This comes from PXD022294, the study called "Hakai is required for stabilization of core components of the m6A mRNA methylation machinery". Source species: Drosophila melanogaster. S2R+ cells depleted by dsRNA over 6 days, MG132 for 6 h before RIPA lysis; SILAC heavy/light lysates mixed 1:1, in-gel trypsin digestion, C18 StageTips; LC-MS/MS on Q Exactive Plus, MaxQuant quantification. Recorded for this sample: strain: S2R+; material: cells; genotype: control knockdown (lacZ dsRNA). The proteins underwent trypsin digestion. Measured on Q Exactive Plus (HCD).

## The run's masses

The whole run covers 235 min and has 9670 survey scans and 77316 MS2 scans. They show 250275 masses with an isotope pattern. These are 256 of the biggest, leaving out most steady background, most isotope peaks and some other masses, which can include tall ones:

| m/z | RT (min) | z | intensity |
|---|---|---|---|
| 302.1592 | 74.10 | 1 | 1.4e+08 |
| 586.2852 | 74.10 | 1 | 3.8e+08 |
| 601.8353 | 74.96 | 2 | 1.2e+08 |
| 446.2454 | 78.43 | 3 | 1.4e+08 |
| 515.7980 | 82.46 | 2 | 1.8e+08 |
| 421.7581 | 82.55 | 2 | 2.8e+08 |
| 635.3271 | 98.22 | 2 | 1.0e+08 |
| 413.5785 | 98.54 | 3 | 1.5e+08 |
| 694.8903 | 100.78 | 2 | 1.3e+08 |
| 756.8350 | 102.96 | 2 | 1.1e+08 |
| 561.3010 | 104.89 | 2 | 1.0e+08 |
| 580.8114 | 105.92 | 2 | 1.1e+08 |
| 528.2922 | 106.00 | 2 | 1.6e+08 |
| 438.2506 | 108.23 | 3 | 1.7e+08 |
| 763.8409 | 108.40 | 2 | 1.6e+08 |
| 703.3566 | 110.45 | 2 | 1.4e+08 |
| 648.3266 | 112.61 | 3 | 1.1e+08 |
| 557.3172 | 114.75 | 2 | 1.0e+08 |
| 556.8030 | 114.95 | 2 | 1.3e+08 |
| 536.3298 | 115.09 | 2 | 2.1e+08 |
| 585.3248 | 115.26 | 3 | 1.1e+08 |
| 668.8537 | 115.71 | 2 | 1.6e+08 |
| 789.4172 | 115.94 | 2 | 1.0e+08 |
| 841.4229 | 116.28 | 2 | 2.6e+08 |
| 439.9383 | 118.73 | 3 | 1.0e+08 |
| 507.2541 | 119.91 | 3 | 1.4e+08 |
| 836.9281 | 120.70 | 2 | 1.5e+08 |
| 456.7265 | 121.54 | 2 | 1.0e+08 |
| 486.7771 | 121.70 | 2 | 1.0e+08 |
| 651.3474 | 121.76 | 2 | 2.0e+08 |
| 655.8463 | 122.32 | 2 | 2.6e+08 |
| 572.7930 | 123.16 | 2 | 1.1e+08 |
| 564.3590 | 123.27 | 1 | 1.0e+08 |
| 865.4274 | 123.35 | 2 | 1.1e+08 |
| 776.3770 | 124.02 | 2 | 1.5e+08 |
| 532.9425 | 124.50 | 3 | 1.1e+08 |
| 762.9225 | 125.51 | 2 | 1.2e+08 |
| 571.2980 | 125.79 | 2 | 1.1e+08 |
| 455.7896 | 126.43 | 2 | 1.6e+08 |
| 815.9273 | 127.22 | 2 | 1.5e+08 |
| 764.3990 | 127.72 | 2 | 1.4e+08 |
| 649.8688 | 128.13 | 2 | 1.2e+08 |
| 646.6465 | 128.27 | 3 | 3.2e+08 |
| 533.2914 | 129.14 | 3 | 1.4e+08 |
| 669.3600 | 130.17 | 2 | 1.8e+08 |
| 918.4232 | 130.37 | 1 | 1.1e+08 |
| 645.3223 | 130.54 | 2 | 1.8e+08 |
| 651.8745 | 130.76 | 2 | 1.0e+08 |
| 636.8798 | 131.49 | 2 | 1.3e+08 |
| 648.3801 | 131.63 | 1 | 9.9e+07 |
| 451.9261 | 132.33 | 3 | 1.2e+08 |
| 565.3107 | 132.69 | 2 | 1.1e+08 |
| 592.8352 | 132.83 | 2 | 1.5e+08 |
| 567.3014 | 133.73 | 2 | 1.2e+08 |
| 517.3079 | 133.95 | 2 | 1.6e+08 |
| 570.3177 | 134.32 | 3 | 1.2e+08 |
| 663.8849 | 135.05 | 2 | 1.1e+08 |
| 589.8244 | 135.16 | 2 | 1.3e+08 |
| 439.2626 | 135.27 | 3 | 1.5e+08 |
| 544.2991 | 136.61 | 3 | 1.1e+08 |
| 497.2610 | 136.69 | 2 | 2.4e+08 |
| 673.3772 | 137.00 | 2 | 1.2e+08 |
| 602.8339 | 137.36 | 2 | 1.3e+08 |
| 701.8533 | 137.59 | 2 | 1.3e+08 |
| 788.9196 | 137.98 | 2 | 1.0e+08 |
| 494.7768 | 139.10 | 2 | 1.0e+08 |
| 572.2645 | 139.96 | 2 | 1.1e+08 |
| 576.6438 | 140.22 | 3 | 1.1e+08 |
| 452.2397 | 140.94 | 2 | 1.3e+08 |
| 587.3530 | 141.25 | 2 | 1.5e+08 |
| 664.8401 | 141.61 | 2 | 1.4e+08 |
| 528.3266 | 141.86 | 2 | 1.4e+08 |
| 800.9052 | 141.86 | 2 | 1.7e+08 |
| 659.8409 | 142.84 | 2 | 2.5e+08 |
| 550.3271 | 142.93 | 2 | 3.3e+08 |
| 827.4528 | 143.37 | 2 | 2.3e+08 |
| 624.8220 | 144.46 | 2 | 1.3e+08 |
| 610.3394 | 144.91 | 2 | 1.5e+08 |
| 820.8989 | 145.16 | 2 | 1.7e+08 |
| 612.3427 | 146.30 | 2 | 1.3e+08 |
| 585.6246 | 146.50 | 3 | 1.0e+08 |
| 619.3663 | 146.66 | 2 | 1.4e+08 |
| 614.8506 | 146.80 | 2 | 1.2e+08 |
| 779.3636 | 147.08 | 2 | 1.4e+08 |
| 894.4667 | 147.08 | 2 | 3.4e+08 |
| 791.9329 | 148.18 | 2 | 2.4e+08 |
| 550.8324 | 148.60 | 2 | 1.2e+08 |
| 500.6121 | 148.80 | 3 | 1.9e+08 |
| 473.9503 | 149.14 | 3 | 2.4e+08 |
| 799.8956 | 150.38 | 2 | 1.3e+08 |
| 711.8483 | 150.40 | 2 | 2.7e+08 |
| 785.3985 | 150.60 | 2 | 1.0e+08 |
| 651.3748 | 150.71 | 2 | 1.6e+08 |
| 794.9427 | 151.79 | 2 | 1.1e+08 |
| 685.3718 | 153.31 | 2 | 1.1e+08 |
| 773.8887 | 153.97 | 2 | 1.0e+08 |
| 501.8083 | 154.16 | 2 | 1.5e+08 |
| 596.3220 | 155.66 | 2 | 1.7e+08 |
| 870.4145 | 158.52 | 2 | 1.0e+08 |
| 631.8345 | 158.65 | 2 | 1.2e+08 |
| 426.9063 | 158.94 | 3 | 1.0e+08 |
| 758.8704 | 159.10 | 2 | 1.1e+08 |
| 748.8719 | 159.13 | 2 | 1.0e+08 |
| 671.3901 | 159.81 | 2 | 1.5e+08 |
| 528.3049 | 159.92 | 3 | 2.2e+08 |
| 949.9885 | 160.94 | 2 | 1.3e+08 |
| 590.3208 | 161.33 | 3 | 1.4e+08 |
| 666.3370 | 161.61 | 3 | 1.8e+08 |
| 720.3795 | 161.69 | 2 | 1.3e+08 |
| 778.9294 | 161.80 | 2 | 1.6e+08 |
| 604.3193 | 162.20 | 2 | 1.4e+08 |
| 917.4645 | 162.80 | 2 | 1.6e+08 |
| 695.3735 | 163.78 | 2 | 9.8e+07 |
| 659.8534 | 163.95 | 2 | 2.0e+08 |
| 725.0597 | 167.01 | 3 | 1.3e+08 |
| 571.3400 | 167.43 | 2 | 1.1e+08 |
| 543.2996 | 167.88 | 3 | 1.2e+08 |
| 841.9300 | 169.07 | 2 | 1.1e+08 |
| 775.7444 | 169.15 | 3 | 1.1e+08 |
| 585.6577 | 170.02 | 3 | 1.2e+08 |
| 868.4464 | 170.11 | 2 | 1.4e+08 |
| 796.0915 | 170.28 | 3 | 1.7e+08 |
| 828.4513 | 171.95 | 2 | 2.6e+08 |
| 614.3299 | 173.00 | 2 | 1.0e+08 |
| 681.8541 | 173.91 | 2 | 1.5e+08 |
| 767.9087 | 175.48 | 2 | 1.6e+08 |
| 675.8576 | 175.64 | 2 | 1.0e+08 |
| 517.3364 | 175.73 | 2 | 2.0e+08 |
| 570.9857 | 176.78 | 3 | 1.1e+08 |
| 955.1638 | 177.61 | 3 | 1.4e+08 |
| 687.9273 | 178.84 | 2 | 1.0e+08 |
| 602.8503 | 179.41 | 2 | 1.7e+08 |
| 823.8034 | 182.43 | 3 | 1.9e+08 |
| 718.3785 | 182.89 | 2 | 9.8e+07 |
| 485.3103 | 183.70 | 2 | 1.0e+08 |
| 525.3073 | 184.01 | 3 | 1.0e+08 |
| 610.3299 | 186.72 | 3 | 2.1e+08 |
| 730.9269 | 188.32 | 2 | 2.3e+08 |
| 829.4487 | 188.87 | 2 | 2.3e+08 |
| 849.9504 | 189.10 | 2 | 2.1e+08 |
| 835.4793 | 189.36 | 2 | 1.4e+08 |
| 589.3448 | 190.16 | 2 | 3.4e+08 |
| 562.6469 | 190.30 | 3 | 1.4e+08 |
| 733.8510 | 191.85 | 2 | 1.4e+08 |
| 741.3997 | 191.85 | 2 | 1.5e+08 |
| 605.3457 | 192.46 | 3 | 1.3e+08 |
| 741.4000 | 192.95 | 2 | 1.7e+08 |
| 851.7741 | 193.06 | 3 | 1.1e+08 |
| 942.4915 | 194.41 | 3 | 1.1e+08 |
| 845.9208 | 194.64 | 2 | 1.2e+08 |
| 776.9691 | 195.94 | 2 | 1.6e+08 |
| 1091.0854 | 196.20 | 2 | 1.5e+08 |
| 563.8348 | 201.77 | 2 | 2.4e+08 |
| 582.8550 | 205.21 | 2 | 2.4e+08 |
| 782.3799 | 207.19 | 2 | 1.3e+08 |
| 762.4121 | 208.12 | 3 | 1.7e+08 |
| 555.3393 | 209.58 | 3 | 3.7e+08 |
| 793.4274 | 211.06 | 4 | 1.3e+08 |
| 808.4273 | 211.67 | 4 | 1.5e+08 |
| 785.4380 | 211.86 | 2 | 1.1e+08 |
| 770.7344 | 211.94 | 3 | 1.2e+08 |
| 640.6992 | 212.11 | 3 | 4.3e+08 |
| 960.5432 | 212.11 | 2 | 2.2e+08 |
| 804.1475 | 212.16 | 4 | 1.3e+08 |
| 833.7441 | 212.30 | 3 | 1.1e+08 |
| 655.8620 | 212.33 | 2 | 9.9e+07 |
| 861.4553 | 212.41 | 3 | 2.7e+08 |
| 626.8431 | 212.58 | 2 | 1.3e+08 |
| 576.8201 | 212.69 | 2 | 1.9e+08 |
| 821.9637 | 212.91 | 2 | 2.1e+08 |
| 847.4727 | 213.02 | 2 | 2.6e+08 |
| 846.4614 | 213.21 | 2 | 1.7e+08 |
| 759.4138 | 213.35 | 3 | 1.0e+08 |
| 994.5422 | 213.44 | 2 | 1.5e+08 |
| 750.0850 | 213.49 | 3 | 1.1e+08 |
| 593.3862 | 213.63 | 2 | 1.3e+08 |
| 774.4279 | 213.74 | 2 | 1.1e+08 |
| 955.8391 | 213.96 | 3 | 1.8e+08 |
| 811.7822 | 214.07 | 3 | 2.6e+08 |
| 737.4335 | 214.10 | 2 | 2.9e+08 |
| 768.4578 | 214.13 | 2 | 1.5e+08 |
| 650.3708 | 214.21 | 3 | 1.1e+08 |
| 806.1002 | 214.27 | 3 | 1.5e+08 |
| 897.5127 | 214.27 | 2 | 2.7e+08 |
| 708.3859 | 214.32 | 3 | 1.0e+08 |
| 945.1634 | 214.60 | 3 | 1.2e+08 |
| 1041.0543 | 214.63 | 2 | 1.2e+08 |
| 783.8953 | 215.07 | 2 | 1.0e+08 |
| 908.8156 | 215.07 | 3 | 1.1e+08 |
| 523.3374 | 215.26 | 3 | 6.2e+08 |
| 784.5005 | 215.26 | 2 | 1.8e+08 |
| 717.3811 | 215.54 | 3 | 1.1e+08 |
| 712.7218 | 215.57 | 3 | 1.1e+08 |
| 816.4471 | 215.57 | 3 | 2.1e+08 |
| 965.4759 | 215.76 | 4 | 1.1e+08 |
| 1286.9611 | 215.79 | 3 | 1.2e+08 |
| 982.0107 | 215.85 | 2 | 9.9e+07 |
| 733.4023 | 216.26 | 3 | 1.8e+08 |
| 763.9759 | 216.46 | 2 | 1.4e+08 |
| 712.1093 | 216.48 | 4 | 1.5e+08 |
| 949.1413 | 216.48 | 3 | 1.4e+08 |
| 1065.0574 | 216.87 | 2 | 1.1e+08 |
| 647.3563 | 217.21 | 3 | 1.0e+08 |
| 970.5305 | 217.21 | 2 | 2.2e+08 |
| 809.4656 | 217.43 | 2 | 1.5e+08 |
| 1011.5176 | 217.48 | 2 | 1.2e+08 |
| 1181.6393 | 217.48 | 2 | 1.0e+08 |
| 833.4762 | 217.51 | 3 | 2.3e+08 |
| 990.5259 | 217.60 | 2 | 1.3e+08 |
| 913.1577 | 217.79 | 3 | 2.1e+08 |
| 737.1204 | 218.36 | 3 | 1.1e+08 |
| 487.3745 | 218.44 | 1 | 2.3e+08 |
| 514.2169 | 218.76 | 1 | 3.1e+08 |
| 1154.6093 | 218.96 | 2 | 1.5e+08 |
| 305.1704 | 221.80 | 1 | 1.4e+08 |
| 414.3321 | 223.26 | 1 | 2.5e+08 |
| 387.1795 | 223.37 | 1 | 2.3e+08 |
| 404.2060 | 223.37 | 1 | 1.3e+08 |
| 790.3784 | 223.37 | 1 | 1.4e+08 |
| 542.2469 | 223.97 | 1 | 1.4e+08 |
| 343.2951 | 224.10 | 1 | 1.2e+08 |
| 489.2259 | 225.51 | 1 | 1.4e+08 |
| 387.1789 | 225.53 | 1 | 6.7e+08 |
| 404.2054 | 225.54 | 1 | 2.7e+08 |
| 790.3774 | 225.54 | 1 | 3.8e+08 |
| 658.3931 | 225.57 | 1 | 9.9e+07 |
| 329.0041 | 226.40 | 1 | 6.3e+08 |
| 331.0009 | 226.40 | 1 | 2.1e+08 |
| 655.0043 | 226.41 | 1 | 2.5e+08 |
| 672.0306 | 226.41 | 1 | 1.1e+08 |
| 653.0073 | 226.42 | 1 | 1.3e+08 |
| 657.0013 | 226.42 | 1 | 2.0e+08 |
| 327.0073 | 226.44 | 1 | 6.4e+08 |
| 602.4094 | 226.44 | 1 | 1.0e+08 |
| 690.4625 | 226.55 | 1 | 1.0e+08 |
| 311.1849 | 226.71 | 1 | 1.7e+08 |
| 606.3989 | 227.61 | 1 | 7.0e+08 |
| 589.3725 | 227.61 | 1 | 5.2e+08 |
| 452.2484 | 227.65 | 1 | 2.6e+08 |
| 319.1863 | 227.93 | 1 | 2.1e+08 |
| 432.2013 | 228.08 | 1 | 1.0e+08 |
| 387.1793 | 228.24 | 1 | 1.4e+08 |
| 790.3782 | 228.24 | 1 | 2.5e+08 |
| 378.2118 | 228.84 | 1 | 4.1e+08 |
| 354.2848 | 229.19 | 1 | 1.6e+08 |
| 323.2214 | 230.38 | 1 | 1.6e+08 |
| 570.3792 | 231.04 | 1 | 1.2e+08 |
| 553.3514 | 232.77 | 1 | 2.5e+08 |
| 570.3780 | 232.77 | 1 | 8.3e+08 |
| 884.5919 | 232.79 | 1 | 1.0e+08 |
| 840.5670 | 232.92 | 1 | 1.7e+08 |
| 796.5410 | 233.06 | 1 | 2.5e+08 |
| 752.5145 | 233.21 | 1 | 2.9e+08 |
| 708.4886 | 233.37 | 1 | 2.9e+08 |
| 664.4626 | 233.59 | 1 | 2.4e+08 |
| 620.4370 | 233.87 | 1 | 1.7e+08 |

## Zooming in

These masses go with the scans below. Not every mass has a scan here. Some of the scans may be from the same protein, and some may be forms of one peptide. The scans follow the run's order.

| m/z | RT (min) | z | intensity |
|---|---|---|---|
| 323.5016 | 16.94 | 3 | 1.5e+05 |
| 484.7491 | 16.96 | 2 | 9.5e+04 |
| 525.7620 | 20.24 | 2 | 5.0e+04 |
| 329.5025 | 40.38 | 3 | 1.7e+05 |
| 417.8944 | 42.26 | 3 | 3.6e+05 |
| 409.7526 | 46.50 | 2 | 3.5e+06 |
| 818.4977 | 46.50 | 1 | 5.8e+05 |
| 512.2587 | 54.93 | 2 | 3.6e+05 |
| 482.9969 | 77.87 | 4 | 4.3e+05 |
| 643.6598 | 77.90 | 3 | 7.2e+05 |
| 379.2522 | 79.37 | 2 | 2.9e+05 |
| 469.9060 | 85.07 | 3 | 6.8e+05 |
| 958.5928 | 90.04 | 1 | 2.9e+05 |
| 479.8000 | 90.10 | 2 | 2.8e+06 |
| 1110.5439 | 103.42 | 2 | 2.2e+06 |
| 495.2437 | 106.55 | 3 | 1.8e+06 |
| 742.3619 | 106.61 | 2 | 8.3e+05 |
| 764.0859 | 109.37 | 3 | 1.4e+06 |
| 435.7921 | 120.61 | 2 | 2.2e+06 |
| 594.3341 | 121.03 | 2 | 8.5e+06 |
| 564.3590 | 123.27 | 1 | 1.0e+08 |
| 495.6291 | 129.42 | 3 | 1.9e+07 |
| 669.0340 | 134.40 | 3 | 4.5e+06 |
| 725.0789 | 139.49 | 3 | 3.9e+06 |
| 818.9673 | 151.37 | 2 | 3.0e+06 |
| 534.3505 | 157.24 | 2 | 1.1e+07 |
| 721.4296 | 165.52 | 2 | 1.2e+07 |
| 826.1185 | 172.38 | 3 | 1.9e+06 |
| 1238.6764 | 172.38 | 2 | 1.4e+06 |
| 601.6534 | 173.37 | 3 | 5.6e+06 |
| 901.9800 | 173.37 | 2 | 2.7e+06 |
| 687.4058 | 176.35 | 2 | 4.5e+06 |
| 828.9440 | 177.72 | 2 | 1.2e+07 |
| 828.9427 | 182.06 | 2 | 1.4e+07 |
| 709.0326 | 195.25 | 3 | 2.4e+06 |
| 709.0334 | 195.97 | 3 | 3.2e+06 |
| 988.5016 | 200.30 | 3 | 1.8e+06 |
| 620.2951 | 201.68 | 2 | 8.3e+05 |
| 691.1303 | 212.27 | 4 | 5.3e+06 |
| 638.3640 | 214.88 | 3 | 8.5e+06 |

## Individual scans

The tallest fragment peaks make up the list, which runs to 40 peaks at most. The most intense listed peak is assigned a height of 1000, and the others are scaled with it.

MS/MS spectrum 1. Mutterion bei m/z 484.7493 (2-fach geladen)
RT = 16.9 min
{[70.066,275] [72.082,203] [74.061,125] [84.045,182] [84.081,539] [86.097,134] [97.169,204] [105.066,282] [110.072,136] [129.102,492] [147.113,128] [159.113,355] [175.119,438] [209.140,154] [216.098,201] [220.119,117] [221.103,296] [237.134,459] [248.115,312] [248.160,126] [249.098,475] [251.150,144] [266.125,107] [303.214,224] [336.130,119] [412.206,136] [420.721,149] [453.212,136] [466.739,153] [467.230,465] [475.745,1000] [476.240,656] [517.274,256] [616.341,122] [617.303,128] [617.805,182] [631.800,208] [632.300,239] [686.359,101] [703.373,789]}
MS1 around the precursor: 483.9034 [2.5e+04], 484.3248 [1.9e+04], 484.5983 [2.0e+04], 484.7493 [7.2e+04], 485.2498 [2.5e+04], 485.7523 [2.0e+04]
Peptide call: QHSVNVER (probable, 95%)
Explained peaks: parent-H2O++ 475.745, y6 703.373, parent-NH3++ 476.240, b2-NH3 249.098, y1 175.119, b2-H2O 248.115, y4 517.274, imm. V 72.082, imm. E-H2O 84.045, y7++ 420.721, imm. H 110.072, y7-NH3++ 412.206, y5 616.341, b3-NH3 336.130, b2 266.125

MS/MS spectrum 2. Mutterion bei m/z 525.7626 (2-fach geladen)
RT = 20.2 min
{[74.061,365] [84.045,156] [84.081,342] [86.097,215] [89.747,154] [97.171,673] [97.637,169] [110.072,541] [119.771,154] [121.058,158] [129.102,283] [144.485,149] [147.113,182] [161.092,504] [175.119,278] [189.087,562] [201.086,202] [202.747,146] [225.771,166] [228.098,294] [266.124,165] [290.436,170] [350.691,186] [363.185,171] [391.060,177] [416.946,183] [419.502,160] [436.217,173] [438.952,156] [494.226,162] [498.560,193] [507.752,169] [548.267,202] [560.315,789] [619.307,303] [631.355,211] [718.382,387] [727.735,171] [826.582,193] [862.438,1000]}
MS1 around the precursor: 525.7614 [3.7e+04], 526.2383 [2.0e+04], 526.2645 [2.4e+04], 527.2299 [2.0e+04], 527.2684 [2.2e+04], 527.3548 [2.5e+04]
Peptide call: TSGSSAGSLQR (probable, 95%)
Explained peaks: y9 862.438, y5 560.315, b2 189.087, a2 161.092, y7 718.382, a1 74.061, b3-H2O 228.098, y1 175.119, imm. L/I 86.097, y6 631.355, y7-H2O++ 350.691, imm. Q-NH3 84.045

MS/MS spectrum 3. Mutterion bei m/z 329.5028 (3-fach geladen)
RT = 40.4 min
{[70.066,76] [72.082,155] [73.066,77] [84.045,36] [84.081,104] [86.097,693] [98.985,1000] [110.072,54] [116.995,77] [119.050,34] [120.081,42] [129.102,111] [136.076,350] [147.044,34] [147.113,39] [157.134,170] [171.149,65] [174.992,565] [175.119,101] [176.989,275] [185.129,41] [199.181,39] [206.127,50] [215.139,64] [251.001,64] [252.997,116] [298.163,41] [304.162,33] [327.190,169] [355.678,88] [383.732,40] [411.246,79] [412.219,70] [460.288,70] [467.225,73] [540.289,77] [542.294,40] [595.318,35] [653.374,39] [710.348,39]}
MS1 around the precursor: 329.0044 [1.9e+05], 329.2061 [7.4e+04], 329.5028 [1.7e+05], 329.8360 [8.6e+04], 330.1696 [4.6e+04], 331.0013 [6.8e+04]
Peptide call: YLDKYER (confident, 99%)
Explained peaks: imm. L/I 86.097, imm. Y 136.076, imm. K-NH3 84.081, y1 175.119, y5++ 355.678, y3 467.225, y6++ 412.219, y4++ 298.163, y5 710.348, imm. E-H2O 84.045, y4 595.318, y2 304.162

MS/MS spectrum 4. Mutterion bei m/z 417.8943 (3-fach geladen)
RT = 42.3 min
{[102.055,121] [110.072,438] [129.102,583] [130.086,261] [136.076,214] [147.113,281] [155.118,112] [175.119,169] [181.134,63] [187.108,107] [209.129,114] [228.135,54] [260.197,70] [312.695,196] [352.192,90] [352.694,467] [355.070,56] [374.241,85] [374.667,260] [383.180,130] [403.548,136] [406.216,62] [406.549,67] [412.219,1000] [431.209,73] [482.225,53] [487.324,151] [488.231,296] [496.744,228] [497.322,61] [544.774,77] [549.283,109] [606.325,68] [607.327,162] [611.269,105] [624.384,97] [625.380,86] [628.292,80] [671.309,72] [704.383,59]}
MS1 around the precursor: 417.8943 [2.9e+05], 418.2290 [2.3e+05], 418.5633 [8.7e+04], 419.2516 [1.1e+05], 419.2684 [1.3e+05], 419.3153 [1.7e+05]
Peptide call: KDTPADHLVQK (probable, 90%)
Explained peaks: parent-NH3+++ 412.219, y1-H2O 129.102, imm. H 110.072, y1 147.113, y1-NH3 130.086, b7-NH3++ 374.667, y5++ 312.695, y4 487.324, b7++ 383.180, b6-NH3 611.269, y5 624.384, y3 374.241, b6 628.292, b10-NH3++ 544.774, b8-NH3++ 431.209, internal VQ 228.135

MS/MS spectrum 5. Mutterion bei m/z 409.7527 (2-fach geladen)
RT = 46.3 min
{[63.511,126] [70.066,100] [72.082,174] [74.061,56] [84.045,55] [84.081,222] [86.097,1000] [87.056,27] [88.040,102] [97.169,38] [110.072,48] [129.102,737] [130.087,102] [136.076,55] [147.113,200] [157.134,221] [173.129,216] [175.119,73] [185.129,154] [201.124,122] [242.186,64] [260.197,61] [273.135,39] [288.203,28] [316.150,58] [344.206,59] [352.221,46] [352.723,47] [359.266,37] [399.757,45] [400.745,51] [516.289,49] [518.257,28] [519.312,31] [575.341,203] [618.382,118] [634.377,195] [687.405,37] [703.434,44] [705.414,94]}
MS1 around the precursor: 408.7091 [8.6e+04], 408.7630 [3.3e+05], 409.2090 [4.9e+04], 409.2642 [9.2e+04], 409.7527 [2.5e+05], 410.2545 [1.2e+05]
Peptide call: LATTATIK (confident, 99%)
Explained peaks: imm. L/I 86.097, y1-H2O 129.102, imm. K-NH3 84.081, a2 157.134, y1 147.113, y6 634.377, b2 185.129, y1-NH3 130.087, y7 705.414, y2-H2O 242.186, y2 260.197, y7-H2O++ 344.206, imm. T 74.061, parent-H2O++ 400.745, y7-H2O 687.405

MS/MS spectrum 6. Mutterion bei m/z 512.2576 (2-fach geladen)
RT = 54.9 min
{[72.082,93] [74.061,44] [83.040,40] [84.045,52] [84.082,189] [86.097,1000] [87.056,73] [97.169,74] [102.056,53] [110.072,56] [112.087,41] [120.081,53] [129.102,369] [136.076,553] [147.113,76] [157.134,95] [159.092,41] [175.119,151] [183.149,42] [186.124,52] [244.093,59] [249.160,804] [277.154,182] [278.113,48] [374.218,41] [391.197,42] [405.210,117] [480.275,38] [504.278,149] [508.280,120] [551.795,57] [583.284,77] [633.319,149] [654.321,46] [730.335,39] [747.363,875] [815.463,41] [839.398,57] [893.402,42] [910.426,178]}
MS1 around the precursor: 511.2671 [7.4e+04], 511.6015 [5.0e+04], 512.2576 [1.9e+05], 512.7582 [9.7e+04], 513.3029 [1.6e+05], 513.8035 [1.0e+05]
Peptide call: LYNEVTER (confident, 99%)
Explained peaks: imm. L/I 86.097, y6 747.363, a2 249.160, imm. Y 136.076, b2 277.154, y7 910.426, y1 175.119, y4 504.278, y5 633.319, y3 405.210, imm. V 72.082, imm. N 87.056, internal NE 244.093, imm. E 102.056, imm. E-H2O 84.045, internal YN 278.113, imm. T 74.061, b3 391.197, y7-NH3 893.402, imm. R-NH3 112.087, y6-NH3 730.335

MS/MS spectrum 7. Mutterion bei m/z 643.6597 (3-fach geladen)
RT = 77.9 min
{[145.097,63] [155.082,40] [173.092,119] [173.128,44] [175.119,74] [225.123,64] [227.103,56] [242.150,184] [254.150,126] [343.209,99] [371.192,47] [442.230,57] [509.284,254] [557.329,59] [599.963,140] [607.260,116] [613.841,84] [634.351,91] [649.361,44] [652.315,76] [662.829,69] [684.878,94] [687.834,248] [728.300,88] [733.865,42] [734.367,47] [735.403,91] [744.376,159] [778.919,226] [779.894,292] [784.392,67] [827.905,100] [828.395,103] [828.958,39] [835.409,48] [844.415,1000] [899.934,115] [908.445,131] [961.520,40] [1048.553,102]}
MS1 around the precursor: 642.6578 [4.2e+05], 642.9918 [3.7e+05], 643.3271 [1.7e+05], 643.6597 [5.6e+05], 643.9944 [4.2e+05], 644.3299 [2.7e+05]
Peptide call: IQEAIAQAEEEERKER (probable, 90%)
Explained peaks: y14++ 844.415, y13++ 779.894, y11++ 687.834, b2 242.150, y12++ 744.376, y15++ 908.445, y15-NH3++ 899.934, y10++ 652.315, y1 175.119, b2-NH3 225.123, b4 442.230, y14-H2O++ 835.409, b3 371.192

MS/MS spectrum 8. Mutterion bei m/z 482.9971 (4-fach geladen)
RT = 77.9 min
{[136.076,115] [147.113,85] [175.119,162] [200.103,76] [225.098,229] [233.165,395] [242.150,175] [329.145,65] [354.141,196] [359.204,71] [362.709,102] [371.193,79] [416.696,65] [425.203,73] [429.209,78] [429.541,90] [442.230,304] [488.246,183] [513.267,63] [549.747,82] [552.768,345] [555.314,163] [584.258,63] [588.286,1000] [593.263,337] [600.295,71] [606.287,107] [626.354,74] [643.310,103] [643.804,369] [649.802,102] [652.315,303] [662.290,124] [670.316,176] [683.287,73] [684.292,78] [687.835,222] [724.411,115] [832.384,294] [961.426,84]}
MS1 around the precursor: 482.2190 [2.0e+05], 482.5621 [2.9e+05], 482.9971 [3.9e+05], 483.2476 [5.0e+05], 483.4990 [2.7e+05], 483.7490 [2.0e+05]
The same neutral mass as scan 7, at another charge and at about the same time. Shared peaks include that scan's b2, b3, b4, y1, y10++ and y11++.
Peptide call: IQEAIAQAEEEERKER (confident, 99%)
Explained peaks: y9++ 588.286, y10-NH3++ 643.804, y8++ 552.768, b4 442.230, y10++ 652.315, y11++ 687.835, y7++ 488.246, b2 242.150, b5 555.314, y1 175.119, y10-H2O++ 643.310, b3 371.193, internal AQ 200.103, b6 626.354, b4-NH3 425.203, y5++ 359.204, internal QEA 329.145

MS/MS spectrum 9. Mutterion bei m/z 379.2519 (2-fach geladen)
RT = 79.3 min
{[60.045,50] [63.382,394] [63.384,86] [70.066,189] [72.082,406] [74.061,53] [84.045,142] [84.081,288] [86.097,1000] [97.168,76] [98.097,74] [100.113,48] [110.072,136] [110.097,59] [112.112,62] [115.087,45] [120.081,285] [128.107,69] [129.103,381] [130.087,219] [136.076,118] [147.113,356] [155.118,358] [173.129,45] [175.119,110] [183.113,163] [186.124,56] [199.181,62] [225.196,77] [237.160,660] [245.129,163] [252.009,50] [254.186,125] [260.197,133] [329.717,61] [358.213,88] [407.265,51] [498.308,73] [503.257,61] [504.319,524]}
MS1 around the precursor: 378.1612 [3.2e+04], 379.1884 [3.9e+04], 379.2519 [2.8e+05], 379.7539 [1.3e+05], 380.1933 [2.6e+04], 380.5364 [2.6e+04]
Peptide call: not identified

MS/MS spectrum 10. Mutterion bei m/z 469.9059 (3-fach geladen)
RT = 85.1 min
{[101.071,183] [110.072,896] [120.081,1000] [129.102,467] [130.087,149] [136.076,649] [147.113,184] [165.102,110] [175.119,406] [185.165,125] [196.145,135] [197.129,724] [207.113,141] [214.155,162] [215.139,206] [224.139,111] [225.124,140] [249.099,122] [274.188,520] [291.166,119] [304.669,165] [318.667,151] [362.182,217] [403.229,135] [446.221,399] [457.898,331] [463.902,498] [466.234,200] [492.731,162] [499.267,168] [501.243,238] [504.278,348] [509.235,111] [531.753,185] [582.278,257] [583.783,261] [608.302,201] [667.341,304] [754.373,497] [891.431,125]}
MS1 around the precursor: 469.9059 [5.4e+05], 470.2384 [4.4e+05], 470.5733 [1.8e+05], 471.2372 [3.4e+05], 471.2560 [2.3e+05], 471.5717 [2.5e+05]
Peptide call: QLFQHSYTEVR (confident, 99%)
Explained peaks: imm. F 120.081, imm. H 110.072, imm. Y 136.076, y2 274.188, parent-H2O+++ 463.902, y6 754.373, y1 175.119, y7++ 446.221, y4 504.278, y5 667.341, y9++ 583.783, y8-H2O++ 501.243, b6-H2O++ 362.182, a1 101.071, b4-H2O 499.267, a2 214.155, b5-H2O++ 318.667, b2-NH3 225.124, y3 403.229, y7 891.431, b2-H2O 224.139

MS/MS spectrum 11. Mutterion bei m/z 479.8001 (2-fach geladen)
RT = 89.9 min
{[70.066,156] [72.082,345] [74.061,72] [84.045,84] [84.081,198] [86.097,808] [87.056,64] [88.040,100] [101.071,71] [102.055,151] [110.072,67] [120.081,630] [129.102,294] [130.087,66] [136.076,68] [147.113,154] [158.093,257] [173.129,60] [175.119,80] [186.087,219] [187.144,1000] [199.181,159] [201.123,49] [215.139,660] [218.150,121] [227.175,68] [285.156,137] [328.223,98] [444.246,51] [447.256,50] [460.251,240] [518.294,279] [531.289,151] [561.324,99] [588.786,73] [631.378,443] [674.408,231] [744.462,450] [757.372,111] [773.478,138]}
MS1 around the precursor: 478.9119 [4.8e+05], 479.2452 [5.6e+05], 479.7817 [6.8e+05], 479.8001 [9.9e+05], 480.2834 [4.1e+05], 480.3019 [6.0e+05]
Peptide call: TLIIASAAAK (confident, 99%)
Explained peaks: a2 187.144, imm. L/I 86.097, b2 215.139, y8 744.462, y7 631.378, y1-H2O 129.102, y6 518.294, imm. K-NH3 84.081, internal LI-CO 199.181, y1 147.113, y2 218.150, b3 328.223, a1 74.061, internal LI 227.175, y1-NH3 130.087, y5 447.256, y2-NH3 201.123
Further peaks fit a co-eluting peptide: NAVLTLEAK (2+, m/z 479.78): b2 186.087, b3 285.156, y5 561.324, y6 674.408, y7 773.478

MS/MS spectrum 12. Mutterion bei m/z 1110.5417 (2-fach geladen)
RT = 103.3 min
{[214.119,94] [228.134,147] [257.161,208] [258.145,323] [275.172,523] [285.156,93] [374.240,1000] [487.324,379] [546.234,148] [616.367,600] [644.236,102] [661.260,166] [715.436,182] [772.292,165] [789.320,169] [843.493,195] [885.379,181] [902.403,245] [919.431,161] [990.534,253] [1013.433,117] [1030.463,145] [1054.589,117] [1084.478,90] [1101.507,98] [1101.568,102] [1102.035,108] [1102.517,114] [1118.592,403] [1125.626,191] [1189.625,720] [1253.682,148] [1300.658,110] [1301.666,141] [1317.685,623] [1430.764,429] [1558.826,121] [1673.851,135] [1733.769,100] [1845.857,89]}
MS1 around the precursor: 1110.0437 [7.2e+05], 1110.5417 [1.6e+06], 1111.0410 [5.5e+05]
Peptide call: LSHGQSIPGSPKELQDM(+15.99)DHK (probable, 85%); else none of these (unlikely, 15%)
Explained peaks: b12 1189.625, y7 902.403, y7-NH3 885.379, y6 789.320, y5 661.260, y6-NH3 772.292, y4 546.234, b13-H2O isotope 1301.666, y8-H2O 1013.433, b13-H2O 1300.658, parent-NH3++ 1102.035, y5-NH3 644.236

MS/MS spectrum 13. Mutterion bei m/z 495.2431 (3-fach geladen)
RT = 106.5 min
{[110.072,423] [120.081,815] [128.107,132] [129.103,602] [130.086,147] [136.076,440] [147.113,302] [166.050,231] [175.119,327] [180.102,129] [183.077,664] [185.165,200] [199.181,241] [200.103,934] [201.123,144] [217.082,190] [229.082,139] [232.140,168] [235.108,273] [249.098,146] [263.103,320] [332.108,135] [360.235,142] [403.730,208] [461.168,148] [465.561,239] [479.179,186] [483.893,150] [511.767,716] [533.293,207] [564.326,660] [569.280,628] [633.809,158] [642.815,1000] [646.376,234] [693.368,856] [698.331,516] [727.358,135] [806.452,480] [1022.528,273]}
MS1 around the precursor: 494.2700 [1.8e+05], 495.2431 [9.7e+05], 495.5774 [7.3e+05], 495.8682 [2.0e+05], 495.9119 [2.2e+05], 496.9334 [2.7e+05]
Peptide call: AQFDSEIEGFKGR (confident, 99%)
Explained peaks: y11++ 642.815, b2 200.103, y6 693.368, imm. F 120.081, y9++ 511.767, b2-NH3 183.077, y5 564.326, y10++ 569.280, y12-NH3++ 698.331, y7 806.452, y1 175.119, internal FD 263.103, internal FD-CO 235.108, y9 1022.528, y7++ 403.730, internal SE 217.082, internal FDSE 479.179, y2 232.140, y11-H2O++ 633.809, y3 360.235, internal DSE 332.108

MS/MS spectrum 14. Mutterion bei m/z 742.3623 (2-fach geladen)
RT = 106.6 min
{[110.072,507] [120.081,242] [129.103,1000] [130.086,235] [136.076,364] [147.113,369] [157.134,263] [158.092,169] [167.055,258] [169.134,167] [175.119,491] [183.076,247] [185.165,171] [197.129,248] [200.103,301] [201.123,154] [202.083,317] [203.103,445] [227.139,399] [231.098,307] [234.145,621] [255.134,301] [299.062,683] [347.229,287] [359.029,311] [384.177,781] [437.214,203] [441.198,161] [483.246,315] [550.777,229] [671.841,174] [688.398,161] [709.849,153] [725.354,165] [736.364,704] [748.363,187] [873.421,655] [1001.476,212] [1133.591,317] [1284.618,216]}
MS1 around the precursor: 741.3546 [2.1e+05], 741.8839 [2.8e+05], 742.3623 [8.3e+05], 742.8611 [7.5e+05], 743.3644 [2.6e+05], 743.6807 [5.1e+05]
Peptide call: AQFDSEIEGFKGR (possible, 50%); else none of these (possible, 50%)
Explained peaks: y1 175.119, b2 200.103, b2-NH3 183.076, imm. F 120.081, y11 1284.618, y1-NH3 158.092

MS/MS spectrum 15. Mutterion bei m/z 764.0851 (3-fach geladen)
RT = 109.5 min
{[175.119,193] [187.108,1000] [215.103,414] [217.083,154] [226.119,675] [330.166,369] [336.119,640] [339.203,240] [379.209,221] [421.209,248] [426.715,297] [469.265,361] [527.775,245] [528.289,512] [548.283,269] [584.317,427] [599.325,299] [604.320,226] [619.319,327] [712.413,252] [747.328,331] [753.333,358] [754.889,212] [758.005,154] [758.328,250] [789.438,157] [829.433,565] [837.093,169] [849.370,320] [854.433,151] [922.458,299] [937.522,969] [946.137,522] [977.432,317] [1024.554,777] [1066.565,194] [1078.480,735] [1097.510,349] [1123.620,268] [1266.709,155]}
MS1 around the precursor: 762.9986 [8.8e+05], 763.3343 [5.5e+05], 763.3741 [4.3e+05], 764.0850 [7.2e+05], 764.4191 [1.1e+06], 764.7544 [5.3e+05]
Peptide call: LHQPQPQPQLVSPQLAPQQR (confident, 99%)
Explained peaks: y8 937.522, y9 1024.554, b7 829.433, y4 528.289, b10++ 584.317, y8++ 469.265, y5 599.325, internal PQPQP 548.283, y10 1123.620, y6 712.413, b9++ 527.775, internal PQL 339.203, b5 604.320, b3 379.209, y1 175.119

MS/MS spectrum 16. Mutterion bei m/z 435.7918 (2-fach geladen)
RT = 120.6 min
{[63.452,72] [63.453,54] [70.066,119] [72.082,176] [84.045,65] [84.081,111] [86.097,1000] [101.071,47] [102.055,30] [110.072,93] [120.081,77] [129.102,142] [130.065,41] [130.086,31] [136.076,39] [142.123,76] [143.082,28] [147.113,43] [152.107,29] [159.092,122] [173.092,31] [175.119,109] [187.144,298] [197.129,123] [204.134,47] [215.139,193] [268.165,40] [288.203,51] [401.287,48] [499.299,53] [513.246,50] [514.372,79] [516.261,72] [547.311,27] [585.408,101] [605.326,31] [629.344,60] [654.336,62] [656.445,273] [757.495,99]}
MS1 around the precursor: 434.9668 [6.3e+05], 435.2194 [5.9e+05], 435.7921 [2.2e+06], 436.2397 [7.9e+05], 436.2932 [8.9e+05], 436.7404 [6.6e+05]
Peptide call: LTAALIIR (confident, 99%)
Explained peaks: imm. L/I 86.097, a2 187.144, y6 656.445, b2 215.139, b2-H2O 197.129, y1 175.119, y5 585.408, y7 757.495, y4 514.372, y2 288.203, y3 401.287, b3-H2O 268.165, internal TA 173.092, internal AA 143.082

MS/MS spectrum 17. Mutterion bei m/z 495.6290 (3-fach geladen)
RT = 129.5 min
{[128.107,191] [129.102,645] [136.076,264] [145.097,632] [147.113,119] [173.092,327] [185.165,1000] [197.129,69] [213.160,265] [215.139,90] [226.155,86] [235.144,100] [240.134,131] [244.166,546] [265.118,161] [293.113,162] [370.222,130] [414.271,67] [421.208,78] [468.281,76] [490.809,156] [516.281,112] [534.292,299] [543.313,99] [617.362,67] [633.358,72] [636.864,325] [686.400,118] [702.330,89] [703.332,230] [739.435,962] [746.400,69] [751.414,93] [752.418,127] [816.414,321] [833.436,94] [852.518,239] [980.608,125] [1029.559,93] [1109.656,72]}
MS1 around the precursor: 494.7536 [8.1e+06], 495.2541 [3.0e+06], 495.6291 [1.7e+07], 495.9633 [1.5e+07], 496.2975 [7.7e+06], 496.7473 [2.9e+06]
Peptide call: not identified

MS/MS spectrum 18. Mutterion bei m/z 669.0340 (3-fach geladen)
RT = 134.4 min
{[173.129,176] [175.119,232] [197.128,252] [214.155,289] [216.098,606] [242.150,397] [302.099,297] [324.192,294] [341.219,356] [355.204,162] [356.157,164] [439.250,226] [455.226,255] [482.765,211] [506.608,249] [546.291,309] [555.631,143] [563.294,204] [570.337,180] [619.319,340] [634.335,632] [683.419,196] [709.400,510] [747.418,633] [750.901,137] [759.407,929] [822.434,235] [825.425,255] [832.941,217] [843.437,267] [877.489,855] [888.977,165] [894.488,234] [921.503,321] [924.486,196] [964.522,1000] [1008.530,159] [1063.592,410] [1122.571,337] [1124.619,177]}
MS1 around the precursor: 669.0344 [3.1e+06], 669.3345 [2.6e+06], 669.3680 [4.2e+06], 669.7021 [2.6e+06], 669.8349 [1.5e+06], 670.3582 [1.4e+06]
Peptide call: QLVFPGSNVVSPAPHSQLK (probable, 90%)
Explained peaks: y9 964.522, y15++ 759.407, y8 877.489, internal SQ 216.098, y6 709.400, y10 1063.592, b2 242.150, b3 341.219, b3-NH3 324.192, a2 214.155, b8 843.437, internal PGSNV 455.226, b8-H2O 825.425, y8++ 439.250, y16++ 832.941, y9++ 482.765, internal PHSQL 563.294, b9-H2O 924.486, internal PGSN 356.157, y6++ 355.204, y16+++ 555.631, y15-NH3++ 750.901

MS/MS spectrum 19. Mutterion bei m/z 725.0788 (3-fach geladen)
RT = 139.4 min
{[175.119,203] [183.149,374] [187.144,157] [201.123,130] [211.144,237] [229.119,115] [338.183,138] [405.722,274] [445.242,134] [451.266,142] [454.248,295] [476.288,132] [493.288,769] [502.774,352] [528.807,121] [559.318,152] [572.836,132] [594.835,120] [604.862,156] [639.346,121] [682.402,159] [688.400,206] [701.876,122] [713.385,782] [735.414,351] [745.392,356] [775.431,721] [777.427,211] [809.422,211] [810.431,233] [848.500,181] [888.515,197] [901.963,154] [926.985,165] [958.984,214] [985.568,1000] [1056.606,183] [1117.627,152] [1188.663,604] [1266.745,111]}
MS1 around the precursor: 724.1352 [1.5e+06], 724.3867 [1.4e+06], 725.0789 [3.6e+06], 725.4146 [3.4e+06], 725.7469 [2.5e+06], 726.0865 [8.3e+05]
Peptide call: KPITDSAPPPLAPLSGANVVTK (probable, 90%)
Explained peaks: y10 985.568, b7 713.385, y10++ 493.288, y8 775.431, b12 1188.663, internal PI-CO 183.149, b10++ 502.774, b9++ 454.248, b8++ 405.722, internal PI 211.144, b8 810.431, y7 688.400, y9 888.515, y11 1056.606, y14++ 682.402, b11 1117.627, b11++ 559.318, b9-H2O++ 445.242, internal PPPLA 476.288, internal LS 201.123, y11++ 528.807, b12++ 594.835, y13 1266.745

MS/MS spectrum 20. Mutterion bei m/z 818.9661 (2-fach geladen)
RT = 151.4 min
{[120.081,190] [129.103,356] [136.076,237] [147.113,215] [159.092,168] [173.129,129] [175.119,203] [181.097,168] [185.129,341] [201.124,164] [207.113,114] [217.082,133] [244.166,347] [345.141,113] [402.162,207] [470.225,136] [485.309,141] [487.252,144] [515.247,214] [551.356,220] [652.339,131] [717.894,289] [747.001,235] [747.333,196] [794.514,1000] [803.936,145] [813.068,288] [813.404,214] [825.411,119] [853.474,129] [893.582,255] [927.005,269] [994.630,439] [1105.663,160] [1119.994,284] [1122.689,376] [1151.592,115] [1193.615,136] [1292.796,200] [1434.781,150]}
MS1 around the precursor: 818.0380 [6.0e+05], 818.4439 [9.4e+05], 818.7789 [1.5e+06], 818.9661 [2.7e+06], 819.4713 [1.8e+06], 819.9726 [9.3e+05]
Peptide call: TDQGLQTVPVILQPK (confident, 99%)
Explained peaks: y7 794.514, y9 994.630, y10 1122.689, y1-H2O 129.103, y2 244.166, y8 893.582, internal PVILQ 551.356, y1 147.113, b5 515.247, b4 402.162, y12 1292.796, internal TV 201.124, y10-NH3 1105.663, a5 487.252, y4 485.309, b2 217.082, internal TV-CO 173.129, b8-H2O 825.411, b3 345.141

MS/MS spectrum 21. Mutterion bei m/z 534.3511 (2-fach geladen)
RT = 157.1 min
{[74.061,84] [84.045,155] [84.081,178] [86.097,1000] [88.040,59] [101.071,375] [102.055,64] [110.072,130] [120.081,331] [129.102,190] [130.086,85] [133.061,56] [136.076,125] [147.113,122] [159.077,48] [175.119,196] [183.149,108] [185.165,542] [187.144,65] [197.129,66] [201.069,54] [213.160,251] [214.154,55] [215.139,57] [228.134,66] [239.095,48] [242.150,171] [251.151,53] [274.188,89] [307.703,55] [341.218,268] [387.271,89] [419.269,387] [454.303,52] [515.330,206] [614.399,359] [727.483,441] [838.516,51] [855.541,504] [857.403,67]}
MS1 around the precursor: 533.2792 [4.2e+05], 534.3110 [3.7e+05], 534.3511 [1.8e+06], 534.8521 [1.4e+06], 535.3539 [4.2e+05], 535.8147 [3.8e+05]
Peptide call: VLQIVQLVR (confident, 99%)
Explained peaks: imm. L/I 86.097, a2 185.165, y7 855.541, y6 727.483, imm. Q 101.071, y5 614.399, b3 341.218, b2 213.160, y4 515.330, y1 175.119, internal LQ 242.150, imm. Q-NH3 84.045, y2 274.188, y3 387.271, internal VQ 228.134, y5++ 307.703, internal LQ-CO 214.154, b4 454.303, y7-NH3 838.516

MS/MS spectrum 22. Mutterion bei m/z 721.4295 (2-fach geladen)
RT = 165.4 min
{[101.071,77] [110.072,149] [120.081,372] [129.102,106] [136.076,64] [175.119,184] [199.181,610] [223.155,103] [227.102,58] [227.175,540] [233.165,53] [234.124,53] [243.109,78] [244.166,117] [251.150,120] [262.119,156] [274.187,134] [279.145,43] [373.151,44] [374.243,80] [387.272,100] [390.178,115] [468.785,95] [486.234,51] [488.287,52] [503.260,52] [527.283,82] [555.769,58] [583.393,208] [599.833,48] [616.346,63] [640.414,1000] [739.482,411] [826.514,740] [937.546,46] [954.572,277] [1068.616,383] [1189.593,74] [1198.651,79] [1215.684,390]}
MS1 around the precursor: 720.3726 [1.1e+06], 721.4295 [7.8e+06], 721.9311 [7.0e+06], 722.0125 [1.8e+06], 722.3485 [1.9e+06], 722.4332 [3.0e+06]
Peptide call: LIFNQSVGPVIVR (confident, 99%)
Explained peaks: y6 640.414, y8 826.514, a2 199.181, b2 227.175, y7 739.482, y11 1215.684, y10 1068.616, imm. F 120.081, y9 954.572, y5 583.393, y1 175.119, internal FN 262.119, y2 274.187, internal FNQ 390.178, y3 387.272, y9-H2O++ 468.785, b3 374.243, y11-NH3 1198.651, internal NQ 243.109, imm. Q 101.071, b5 616.346, internal FN-CO 234.124, b4 488.287, internal IFNQ 503.260, y11-NH3++ 599.833, y9-NH3 937.546

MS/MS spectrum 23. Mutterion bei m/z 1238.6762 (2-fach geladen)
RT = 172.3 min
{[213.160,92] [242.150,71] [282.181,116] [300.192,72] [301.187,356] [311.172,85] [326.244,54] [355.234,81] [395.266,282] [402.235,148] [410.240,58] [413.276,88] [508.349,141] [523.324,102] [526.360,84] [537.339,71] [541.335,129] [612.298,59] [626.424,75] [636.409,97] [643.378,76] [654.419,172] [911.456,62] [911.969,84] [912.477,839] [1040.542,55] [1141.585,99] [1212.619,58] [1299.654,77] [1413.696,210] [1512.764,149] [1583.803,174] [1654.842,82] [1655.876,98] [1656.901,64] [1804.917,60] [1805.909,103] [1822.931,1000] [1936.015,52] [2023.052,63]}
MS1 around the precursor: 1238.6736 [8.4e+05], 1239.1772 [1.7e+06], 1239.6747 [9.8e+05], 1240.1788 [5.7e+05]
Peptide call: VLLQSLPAAAVNSATQPGDLQTPGK (confident, 99%)
Explained peaks: y19 1822.931, y9 912.477, y3 301.187, y14 1413.696, y16 1583.803, b6 654.419, y15 1512.764, y4 402.235, b5 541.335, internal LPA 282.181, y19-NH3 1805.909, b5-H2O 523.324, y11 1141.585, b6-H2O 636.409, b2 213.160, internal PAAA 311.172, y19++ 911.969, y17 1654.842, internal LLQ 355.234, y13 1299.654, y6 643.378, a6 626.424, internal LQ 242.150, y21 2023.052, y19-H2O 1804.917, internal PGDLQT 612.298, internal PAAAV 410.240, y12 1212.619, y10 1040.542, b3 326.244, y20 1936.015

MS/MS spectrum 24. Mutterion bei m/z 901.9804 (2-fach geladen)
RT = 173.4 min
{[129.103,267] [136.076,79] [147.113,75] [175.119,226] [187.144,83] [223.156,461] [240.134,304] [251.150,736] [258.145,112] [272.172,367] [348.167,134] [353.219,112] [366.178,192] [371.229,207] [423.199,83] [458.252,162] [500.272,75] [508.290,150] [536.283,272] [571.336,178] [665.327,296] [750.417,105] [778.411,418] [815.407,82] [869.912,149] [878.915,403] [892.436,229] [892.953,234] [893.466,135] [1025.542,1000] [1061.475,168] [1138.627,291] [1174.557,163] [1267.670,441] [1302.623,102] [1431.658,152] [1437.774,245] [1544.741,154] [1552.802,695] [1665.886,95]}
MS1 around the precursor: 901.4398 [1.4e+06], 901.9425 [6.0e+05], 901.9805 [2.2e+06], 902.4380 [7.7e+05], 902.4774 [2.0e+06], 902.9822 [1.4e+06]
Peptide call: HLDGIELPGTYYVGIR (probable, 90%)
Explained peaks: y9 1025.542, b2 251.150, y14 1552.802, a2 223.156, y11 1267.670, b7 778.411, b6 665.327, y10 1138.627, b5 536.283, y13 1437.774, y1 175.119, b3 366.178, a5 508.290, parent-NH3++ 893.466, b3-H2O 348.167, a7 750.417, y15 1665.886, b4 423.199, imm. Y 136.076

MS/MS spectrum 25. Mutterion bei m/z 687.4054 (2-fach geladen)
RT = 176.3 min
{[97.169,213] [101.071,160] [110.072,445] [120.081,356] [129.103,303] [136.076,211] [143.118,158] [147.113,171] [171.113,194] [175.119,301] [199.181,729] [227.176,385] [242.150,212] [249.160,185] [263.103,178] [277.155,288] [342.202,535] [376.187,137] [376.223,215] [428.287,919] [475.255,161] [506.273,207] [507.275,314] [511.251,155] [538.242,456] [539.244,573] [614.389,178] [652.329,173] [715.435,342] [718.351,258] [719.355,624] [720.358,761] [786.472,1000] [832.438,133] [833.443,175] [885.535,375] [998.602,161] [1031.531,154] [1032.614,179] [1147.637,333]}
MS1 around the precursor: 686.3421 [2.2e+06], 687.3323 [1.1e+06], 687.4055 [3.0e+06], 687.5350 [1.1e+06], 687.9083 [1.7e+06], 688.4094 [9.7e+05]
Peptide call: ILDFVATSVPIAK (confident, 99%)
Explained peaks: y8 786.472, y4 428.287, a2 199.181, b3 342.202, b2 227.176, y9 885.535, imm. F 120.081, y7 715.435, y11 1147.637, y1-H2O 129.103, internal VA 171.113, y10 1032.614, internal DF 263.103, y6 614.389, y1 147.113, internal LDFV 475.255, internal VA-CO 143.118, internal LDF 376.187

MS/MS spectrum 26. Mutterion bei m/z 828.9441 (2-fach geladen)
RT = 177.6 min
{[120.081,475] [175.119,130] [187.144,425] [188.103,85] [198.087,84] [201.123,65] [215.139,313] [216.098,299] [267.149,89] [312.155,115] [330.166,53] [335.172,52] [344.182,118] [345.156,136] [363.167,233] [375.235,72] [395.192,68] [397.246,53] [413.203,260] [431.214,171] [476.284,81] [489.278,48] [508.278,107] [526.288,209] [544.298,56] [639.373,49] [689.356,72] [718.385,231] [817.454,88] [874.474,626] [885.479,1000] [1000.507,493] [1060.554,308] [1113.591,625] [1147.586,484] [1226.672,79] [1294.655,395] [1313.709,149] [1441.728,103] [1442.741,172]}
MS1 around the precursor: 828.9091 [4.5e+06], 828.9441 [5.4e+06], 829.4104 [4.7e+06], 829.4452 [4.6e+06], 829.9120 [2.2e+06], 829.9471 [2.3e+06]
Peptide call: not identified
Part of the spectrum fits: NTFFSWGVNQTSLR (2+, m/z 828.91): y1 175.119, b2 216.098, b3 363.167, y3 375.235, y4 476.284, y6 718.385, y7 817.454, y8 874.474, y9 1060.554, y10 1147.586, y11 1294.655, y12 1441.728

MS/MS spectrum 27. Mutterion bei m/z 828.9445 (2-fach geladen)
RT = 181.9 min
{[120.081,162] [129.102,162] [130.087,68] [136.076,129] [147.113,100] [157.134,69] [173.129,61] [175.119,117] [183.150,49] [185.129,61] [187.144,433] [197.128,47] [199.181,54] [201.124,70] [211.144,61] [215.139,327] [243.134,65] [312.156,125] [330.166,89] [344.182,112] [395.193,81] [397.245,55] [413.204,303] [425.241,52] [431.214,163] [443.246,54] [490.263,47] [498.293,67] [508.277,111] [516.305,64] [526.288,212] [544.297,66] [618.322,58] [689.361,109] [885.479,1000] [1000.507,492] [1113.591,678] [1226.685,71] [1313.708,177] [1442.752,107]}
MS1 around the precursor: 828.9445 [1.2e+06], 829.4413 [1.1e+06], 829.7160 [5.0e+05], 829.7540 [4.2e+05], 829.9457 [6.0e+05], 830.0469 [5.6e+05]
Peptide call: TIAAM(+15.99)PVDVAKLHM(+15.99)K (possible, 50%); else none of these (possible, 50%)
Explained peaks: b11 1113.591, a2 187.144, b2 215.139, y1-H2O 129.102, internal PVD 312.156, y13 1442.752, y1 147.113, b12 1226.685, y1-NH3 130.087, y4 544.297, b2-H2O 197.128

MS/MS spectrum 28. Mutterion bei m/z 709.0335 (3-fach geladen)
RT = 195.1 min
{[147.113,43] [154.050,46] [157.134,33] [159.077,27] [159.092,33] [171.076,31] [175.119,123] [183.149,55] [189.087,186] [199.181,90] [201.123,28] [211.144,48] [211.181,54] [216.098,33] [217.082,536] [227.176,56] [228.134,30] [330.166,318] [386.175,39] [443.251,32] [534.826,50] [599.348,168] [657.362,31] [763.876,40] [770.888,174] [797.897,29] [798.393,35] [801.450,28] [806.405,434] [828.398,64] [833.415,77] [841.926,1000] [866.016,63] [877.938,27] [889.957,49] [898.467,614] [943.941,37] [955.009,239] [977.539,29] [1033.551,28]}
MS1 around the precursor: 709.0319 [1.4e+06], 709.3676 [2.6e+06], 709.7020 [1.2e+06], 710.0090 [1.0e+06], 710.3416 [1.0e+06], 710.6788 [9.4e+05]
Peptide call: SELLAAC(+125.05)DELHFLNLRR (confident, 99%)
Explained peaks: y13++ 841.926, y14++ 898.467, b2 217.082, y12++ 806.405, b3 330.166, y15++ 955.009, a2 189.087, y11++ 770.888, y9++ 599.348, y1 175.119, internal LL-CO 199.181, y13-NH3++ 833.415, internal LL 227.176, y8++ 534.826, y14-NH3++ 889.957, y12-NH3++ isotope 798.393, b4 443.251, internal LN 228.134, y12-NH3++ 797.897

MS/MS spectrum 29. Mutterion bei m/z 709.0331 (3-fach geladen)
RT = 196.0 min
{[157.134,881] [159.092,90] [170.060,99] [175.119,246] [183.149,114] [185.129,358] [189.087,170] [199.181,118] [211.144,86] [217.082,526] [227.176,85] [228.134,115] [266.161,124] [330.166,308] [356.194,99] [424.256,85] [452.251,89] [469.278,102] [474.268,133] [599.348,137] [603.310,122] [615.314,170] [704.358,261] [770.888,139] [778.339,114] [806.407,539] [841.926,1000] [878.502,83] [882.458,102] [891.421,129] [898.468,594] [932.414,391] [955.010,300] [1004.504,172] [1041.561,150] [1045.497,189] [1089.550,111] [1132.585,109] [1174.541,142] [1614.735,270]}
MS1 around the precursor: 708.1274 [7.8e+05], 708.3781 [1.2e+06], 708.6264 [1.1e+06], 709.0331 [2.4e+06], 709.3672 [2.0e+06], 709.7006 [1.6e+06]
The same precursor as scan 28. The peaks in common include that scan's b3, y1, y9++, y11++, y12++, y13++, y14++ and y15++.
Peptide call: SELLAAC(+125.05)DELHFLNLRR (probable, 90%)
Explained peaks: y13++ 841.926, y14++ 898.468, y12++ 806.407, b2 217.082, b3 330.166, y15++ 955.010, y1 175.119, a2 189.087, y11++ 770.888, y9++ 599.348, internal LL-CO 199.181, internal LN 228.134, internal LL 227.176
Further peaks fit a co-eluting peptide: AIAGINLLIAHKPDEVEIC(+125.05)TEEVAR (4+, m/z 708.13): b2 185.129, y4 474.268, y5 603.310, y6 704.358, y7 932.414, y8 1045.497, y9 1174.541, y13 1614.735

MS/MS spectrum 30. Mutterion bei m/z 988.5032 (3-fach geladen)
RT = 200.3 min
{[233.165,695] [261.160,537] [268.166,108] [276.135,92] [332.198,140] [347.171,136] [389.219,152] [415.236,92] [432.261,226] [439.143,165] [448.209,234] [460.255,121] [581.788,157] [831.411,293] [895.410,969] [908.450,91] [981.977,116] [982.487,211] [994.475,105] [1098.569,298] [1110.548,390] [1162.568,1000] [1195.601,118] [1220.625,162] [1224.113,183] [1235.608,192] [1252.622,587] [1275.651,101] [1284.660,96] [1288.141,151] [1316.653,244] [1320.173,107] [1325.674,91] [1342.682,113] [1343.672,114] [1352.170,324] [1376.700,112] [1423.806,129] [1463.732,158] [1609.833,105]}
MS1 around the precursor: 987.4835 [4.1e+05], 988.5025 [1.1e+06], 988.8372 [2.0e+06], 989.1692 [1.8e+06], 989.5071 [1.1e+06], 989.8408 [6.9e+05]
Peptide call: FLAGAGGGLGSIFGSAHSTLPAVPM(+15.99)AYNQR (confident, 99%)
Explained peaks: y10 1162.568, y7 895.410, a2 233.165, y25++ 1252.622, b2 261.160, y21++ 1110.548, y28++ 1352.170, y10-CH4SO 1098.569, y7-CH4SO 831.411, y27++ 1316.653, y7++ 448.209, a5 432.261, y18++ isotope 982.487, y24++ 1224.113, y25-CH4SO++ 1220.625, y13 1463.732, y10++ 581.788, b4 389.219, y26++ 1288.141, b3 332.198, b5 460.255, y23++ 1195.601, y18++ 981.977, y12 1376.700, internal PAV 268.166, y28-CH4SO++ 1320.173, y8 994.475, y11 1275.651, y27-CH4SO++ 1284.660, y17++ 908.450

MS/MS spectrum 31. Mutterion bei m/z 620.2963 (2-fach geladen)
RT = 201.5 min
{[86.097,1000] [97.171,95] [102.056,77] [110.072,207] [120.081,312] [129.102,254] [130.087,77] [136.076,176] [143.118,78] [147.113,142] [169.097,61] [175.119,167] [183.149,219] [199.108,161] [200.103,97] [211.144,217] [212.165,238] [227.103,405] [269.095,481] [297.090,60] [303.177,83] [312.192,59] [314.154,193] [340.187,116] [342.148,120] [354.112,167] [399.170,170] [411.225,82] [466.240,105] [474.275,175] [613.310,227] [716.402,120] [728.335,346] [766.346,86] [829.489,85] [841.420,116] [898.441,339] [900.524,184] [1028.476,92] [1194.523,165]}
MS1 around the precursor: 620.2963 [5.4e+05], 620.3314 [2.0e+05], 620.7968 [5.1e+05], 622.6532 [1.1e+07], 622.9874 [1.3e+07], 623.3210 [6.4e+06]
Peptide call: C(+125.05)LGLDFYQR (confident, 99%)
Explained peaks: imm. L/I 86.097, y5 728.335, y7 898.441, imm. F 120.081, y4 613.310, a2 314.154, imm. Y 136.076, b3 399.170, y1 175.119, b2 342.148, y6 841.420, y3 466.240, y2 303.177

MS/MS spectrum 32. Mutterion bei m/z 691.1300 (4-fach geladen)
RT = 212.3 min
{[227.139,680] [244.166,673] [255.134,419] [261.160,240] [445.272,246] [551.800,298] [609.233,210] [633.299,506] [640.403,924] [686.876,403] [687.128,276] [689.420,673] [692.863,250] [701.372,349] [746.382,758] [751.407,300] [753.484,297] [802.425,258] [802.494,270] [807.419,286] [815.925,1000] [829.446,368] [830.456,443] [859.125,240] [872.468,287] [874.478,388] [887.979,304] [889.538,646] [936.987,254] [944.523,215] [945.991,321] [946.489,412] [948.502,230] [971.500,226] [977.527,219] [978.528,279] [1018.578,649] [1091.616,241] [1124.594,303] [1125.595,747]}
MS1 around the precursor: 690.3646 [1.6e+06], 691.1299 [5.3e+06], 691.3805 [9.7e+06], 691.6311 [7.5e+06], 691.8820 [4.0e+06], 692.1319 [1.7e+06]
Peptide call: unassigned

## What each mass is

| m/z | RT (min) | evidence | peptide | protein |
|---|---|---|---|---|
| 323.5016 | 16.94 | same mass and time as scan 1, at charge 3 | QHSVNVER | Bap170 |
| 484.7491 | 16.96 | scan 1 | QHSVNVER | Bap170 |
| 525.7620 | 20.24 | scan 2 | TSGSSAGSLQR | raskol |
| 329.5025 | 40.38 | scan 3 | YLDKYER | Bap170 |
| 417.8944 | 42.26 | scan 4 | KDTPADHLVQK | raskol |
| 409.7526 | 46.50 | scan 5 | LATTATIK | Bap170 |
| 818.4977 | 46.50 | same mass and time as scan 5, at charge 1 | LATTATIK | Bap170 |
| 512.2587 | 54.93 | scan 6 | LYNEVTER | Bap170 |
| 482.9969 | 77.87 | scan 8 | IQEAIAQAEEEERKER | Cdc37 |
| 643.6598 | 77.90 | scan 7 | IQEAIAQAEEEERKER | Cdc37 |
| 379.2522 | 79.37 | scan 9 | unknown | - |
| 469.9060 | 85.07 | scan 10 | QLFQHSYTEVR | Bap170 |
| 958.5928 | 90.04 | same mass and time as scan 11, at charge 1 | TLIIASAAAK | Bap170 |
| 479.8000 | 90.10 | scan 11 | TLIIASAAAK | Bap170 |
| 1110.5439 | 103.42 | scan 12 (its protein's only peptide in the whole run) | LSHGQSIPGSPKELQDM(+15.99)DHK | H15 (rests on one peptide) |
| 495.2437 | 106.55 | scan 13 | AQFDSEIEGFKGR | Cdc37 |
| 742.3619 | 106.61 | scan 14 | AQFDSEIEGFKGR (only a guess) | Cdc37, if the peptide is right |
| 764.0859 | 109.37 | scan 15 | LHQPQPQPQLVSPQLAPQQR | Bap170 |
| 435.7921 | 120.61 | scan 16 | LTAALIIR | Bap170 |
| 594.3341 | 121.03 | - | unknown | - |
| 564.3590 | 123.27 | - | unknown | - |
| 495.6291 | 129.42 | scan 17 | unknown | - |
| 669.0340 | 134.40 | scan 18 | QLVFPGSNVVSPAPHSQLK | Bap170 |
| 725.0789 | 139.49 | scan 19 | KPITDSAPPPLAPLSGANVVTK | Bap170 |
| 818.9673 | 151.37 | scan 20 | TDQGLQTVPVILQPK | Bap170 |
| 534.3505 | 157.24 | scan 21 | VLQIVQLVR | Bap170 |
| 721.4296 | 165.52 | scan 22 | LIFNQSVGPVIVR | Bap170 |
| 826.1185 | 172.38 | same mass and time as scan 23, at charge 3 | VLLQSLPAAAVNSATQPGDLQTPGK | Bap170 |
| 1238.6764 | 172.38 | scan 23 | VLLQSLPAAAVNSATQPGDLQTPGK | Bap170 |
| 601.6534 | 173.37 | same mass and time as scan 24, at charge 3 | HLDGIELPGTYYVGIR | Bap170 |
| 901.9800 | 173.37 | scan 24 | HLDGIELPGTYYVGIR | Bap170 |
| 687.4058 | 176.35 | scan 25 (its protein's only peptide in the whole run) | ILDFVATSVPIAK | Pex16 (rests on one peptide) |
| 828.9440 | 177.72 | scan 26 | unknown | - |
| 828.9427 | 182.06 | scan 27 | TIAAM(+15.99)PVDVAKLHM(+15.99)K (only a guess) | Cdc37, if the peptide is right |
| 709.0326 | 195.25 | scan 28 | SELLAAC(+125.05)DELHFLNLRR | Bap170 |
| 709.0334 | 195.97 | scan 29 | SELLAAC(+125.05)DELHFLNLRR | Bap170 |
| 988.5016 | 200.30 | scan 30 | FLAGAGGGLGSIFGSAHSTLPAVPM(+15.99)AYNQR | Bap170 |
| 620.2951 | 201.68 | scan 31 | C(+125.05)LGLDFYQR | Bap170 |
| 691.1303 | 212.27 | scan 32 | unknown | - |
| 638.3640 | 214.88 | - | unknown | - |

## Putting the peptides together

- Scans 1, 3, 5, 6, 10, 11, 15, 16, 18, 19, 20, 21, 22, 23, 24, 28, 29, 30 and 31: 18 peptides of Brahma associated protein 170kD (Bap170, A1Z6M0). These scans cover residues 11-35, 100-107, 147-153, 185-222, 297-307, 353-369, 381-389, 490-498, 732-760, 899-920, 926-935, 1030-1071, 1212-1231 and 1638-1645 of its 1688 residues.
- Scans 2 and 4: 2 peptides of Raskol, isoform I (raskol, X2JFL7). These scans cover residues 55-65 and 990-1000 of its 2016 residues.
- Scans 7, 8 and 13: 2 peptides of Hsp90 co-chaperone Cdc37 (Cdc37, Q24276). These scans cover residues 246-258 and 267-282 of its 389 residues. Scans 14 and 27 may belong here too.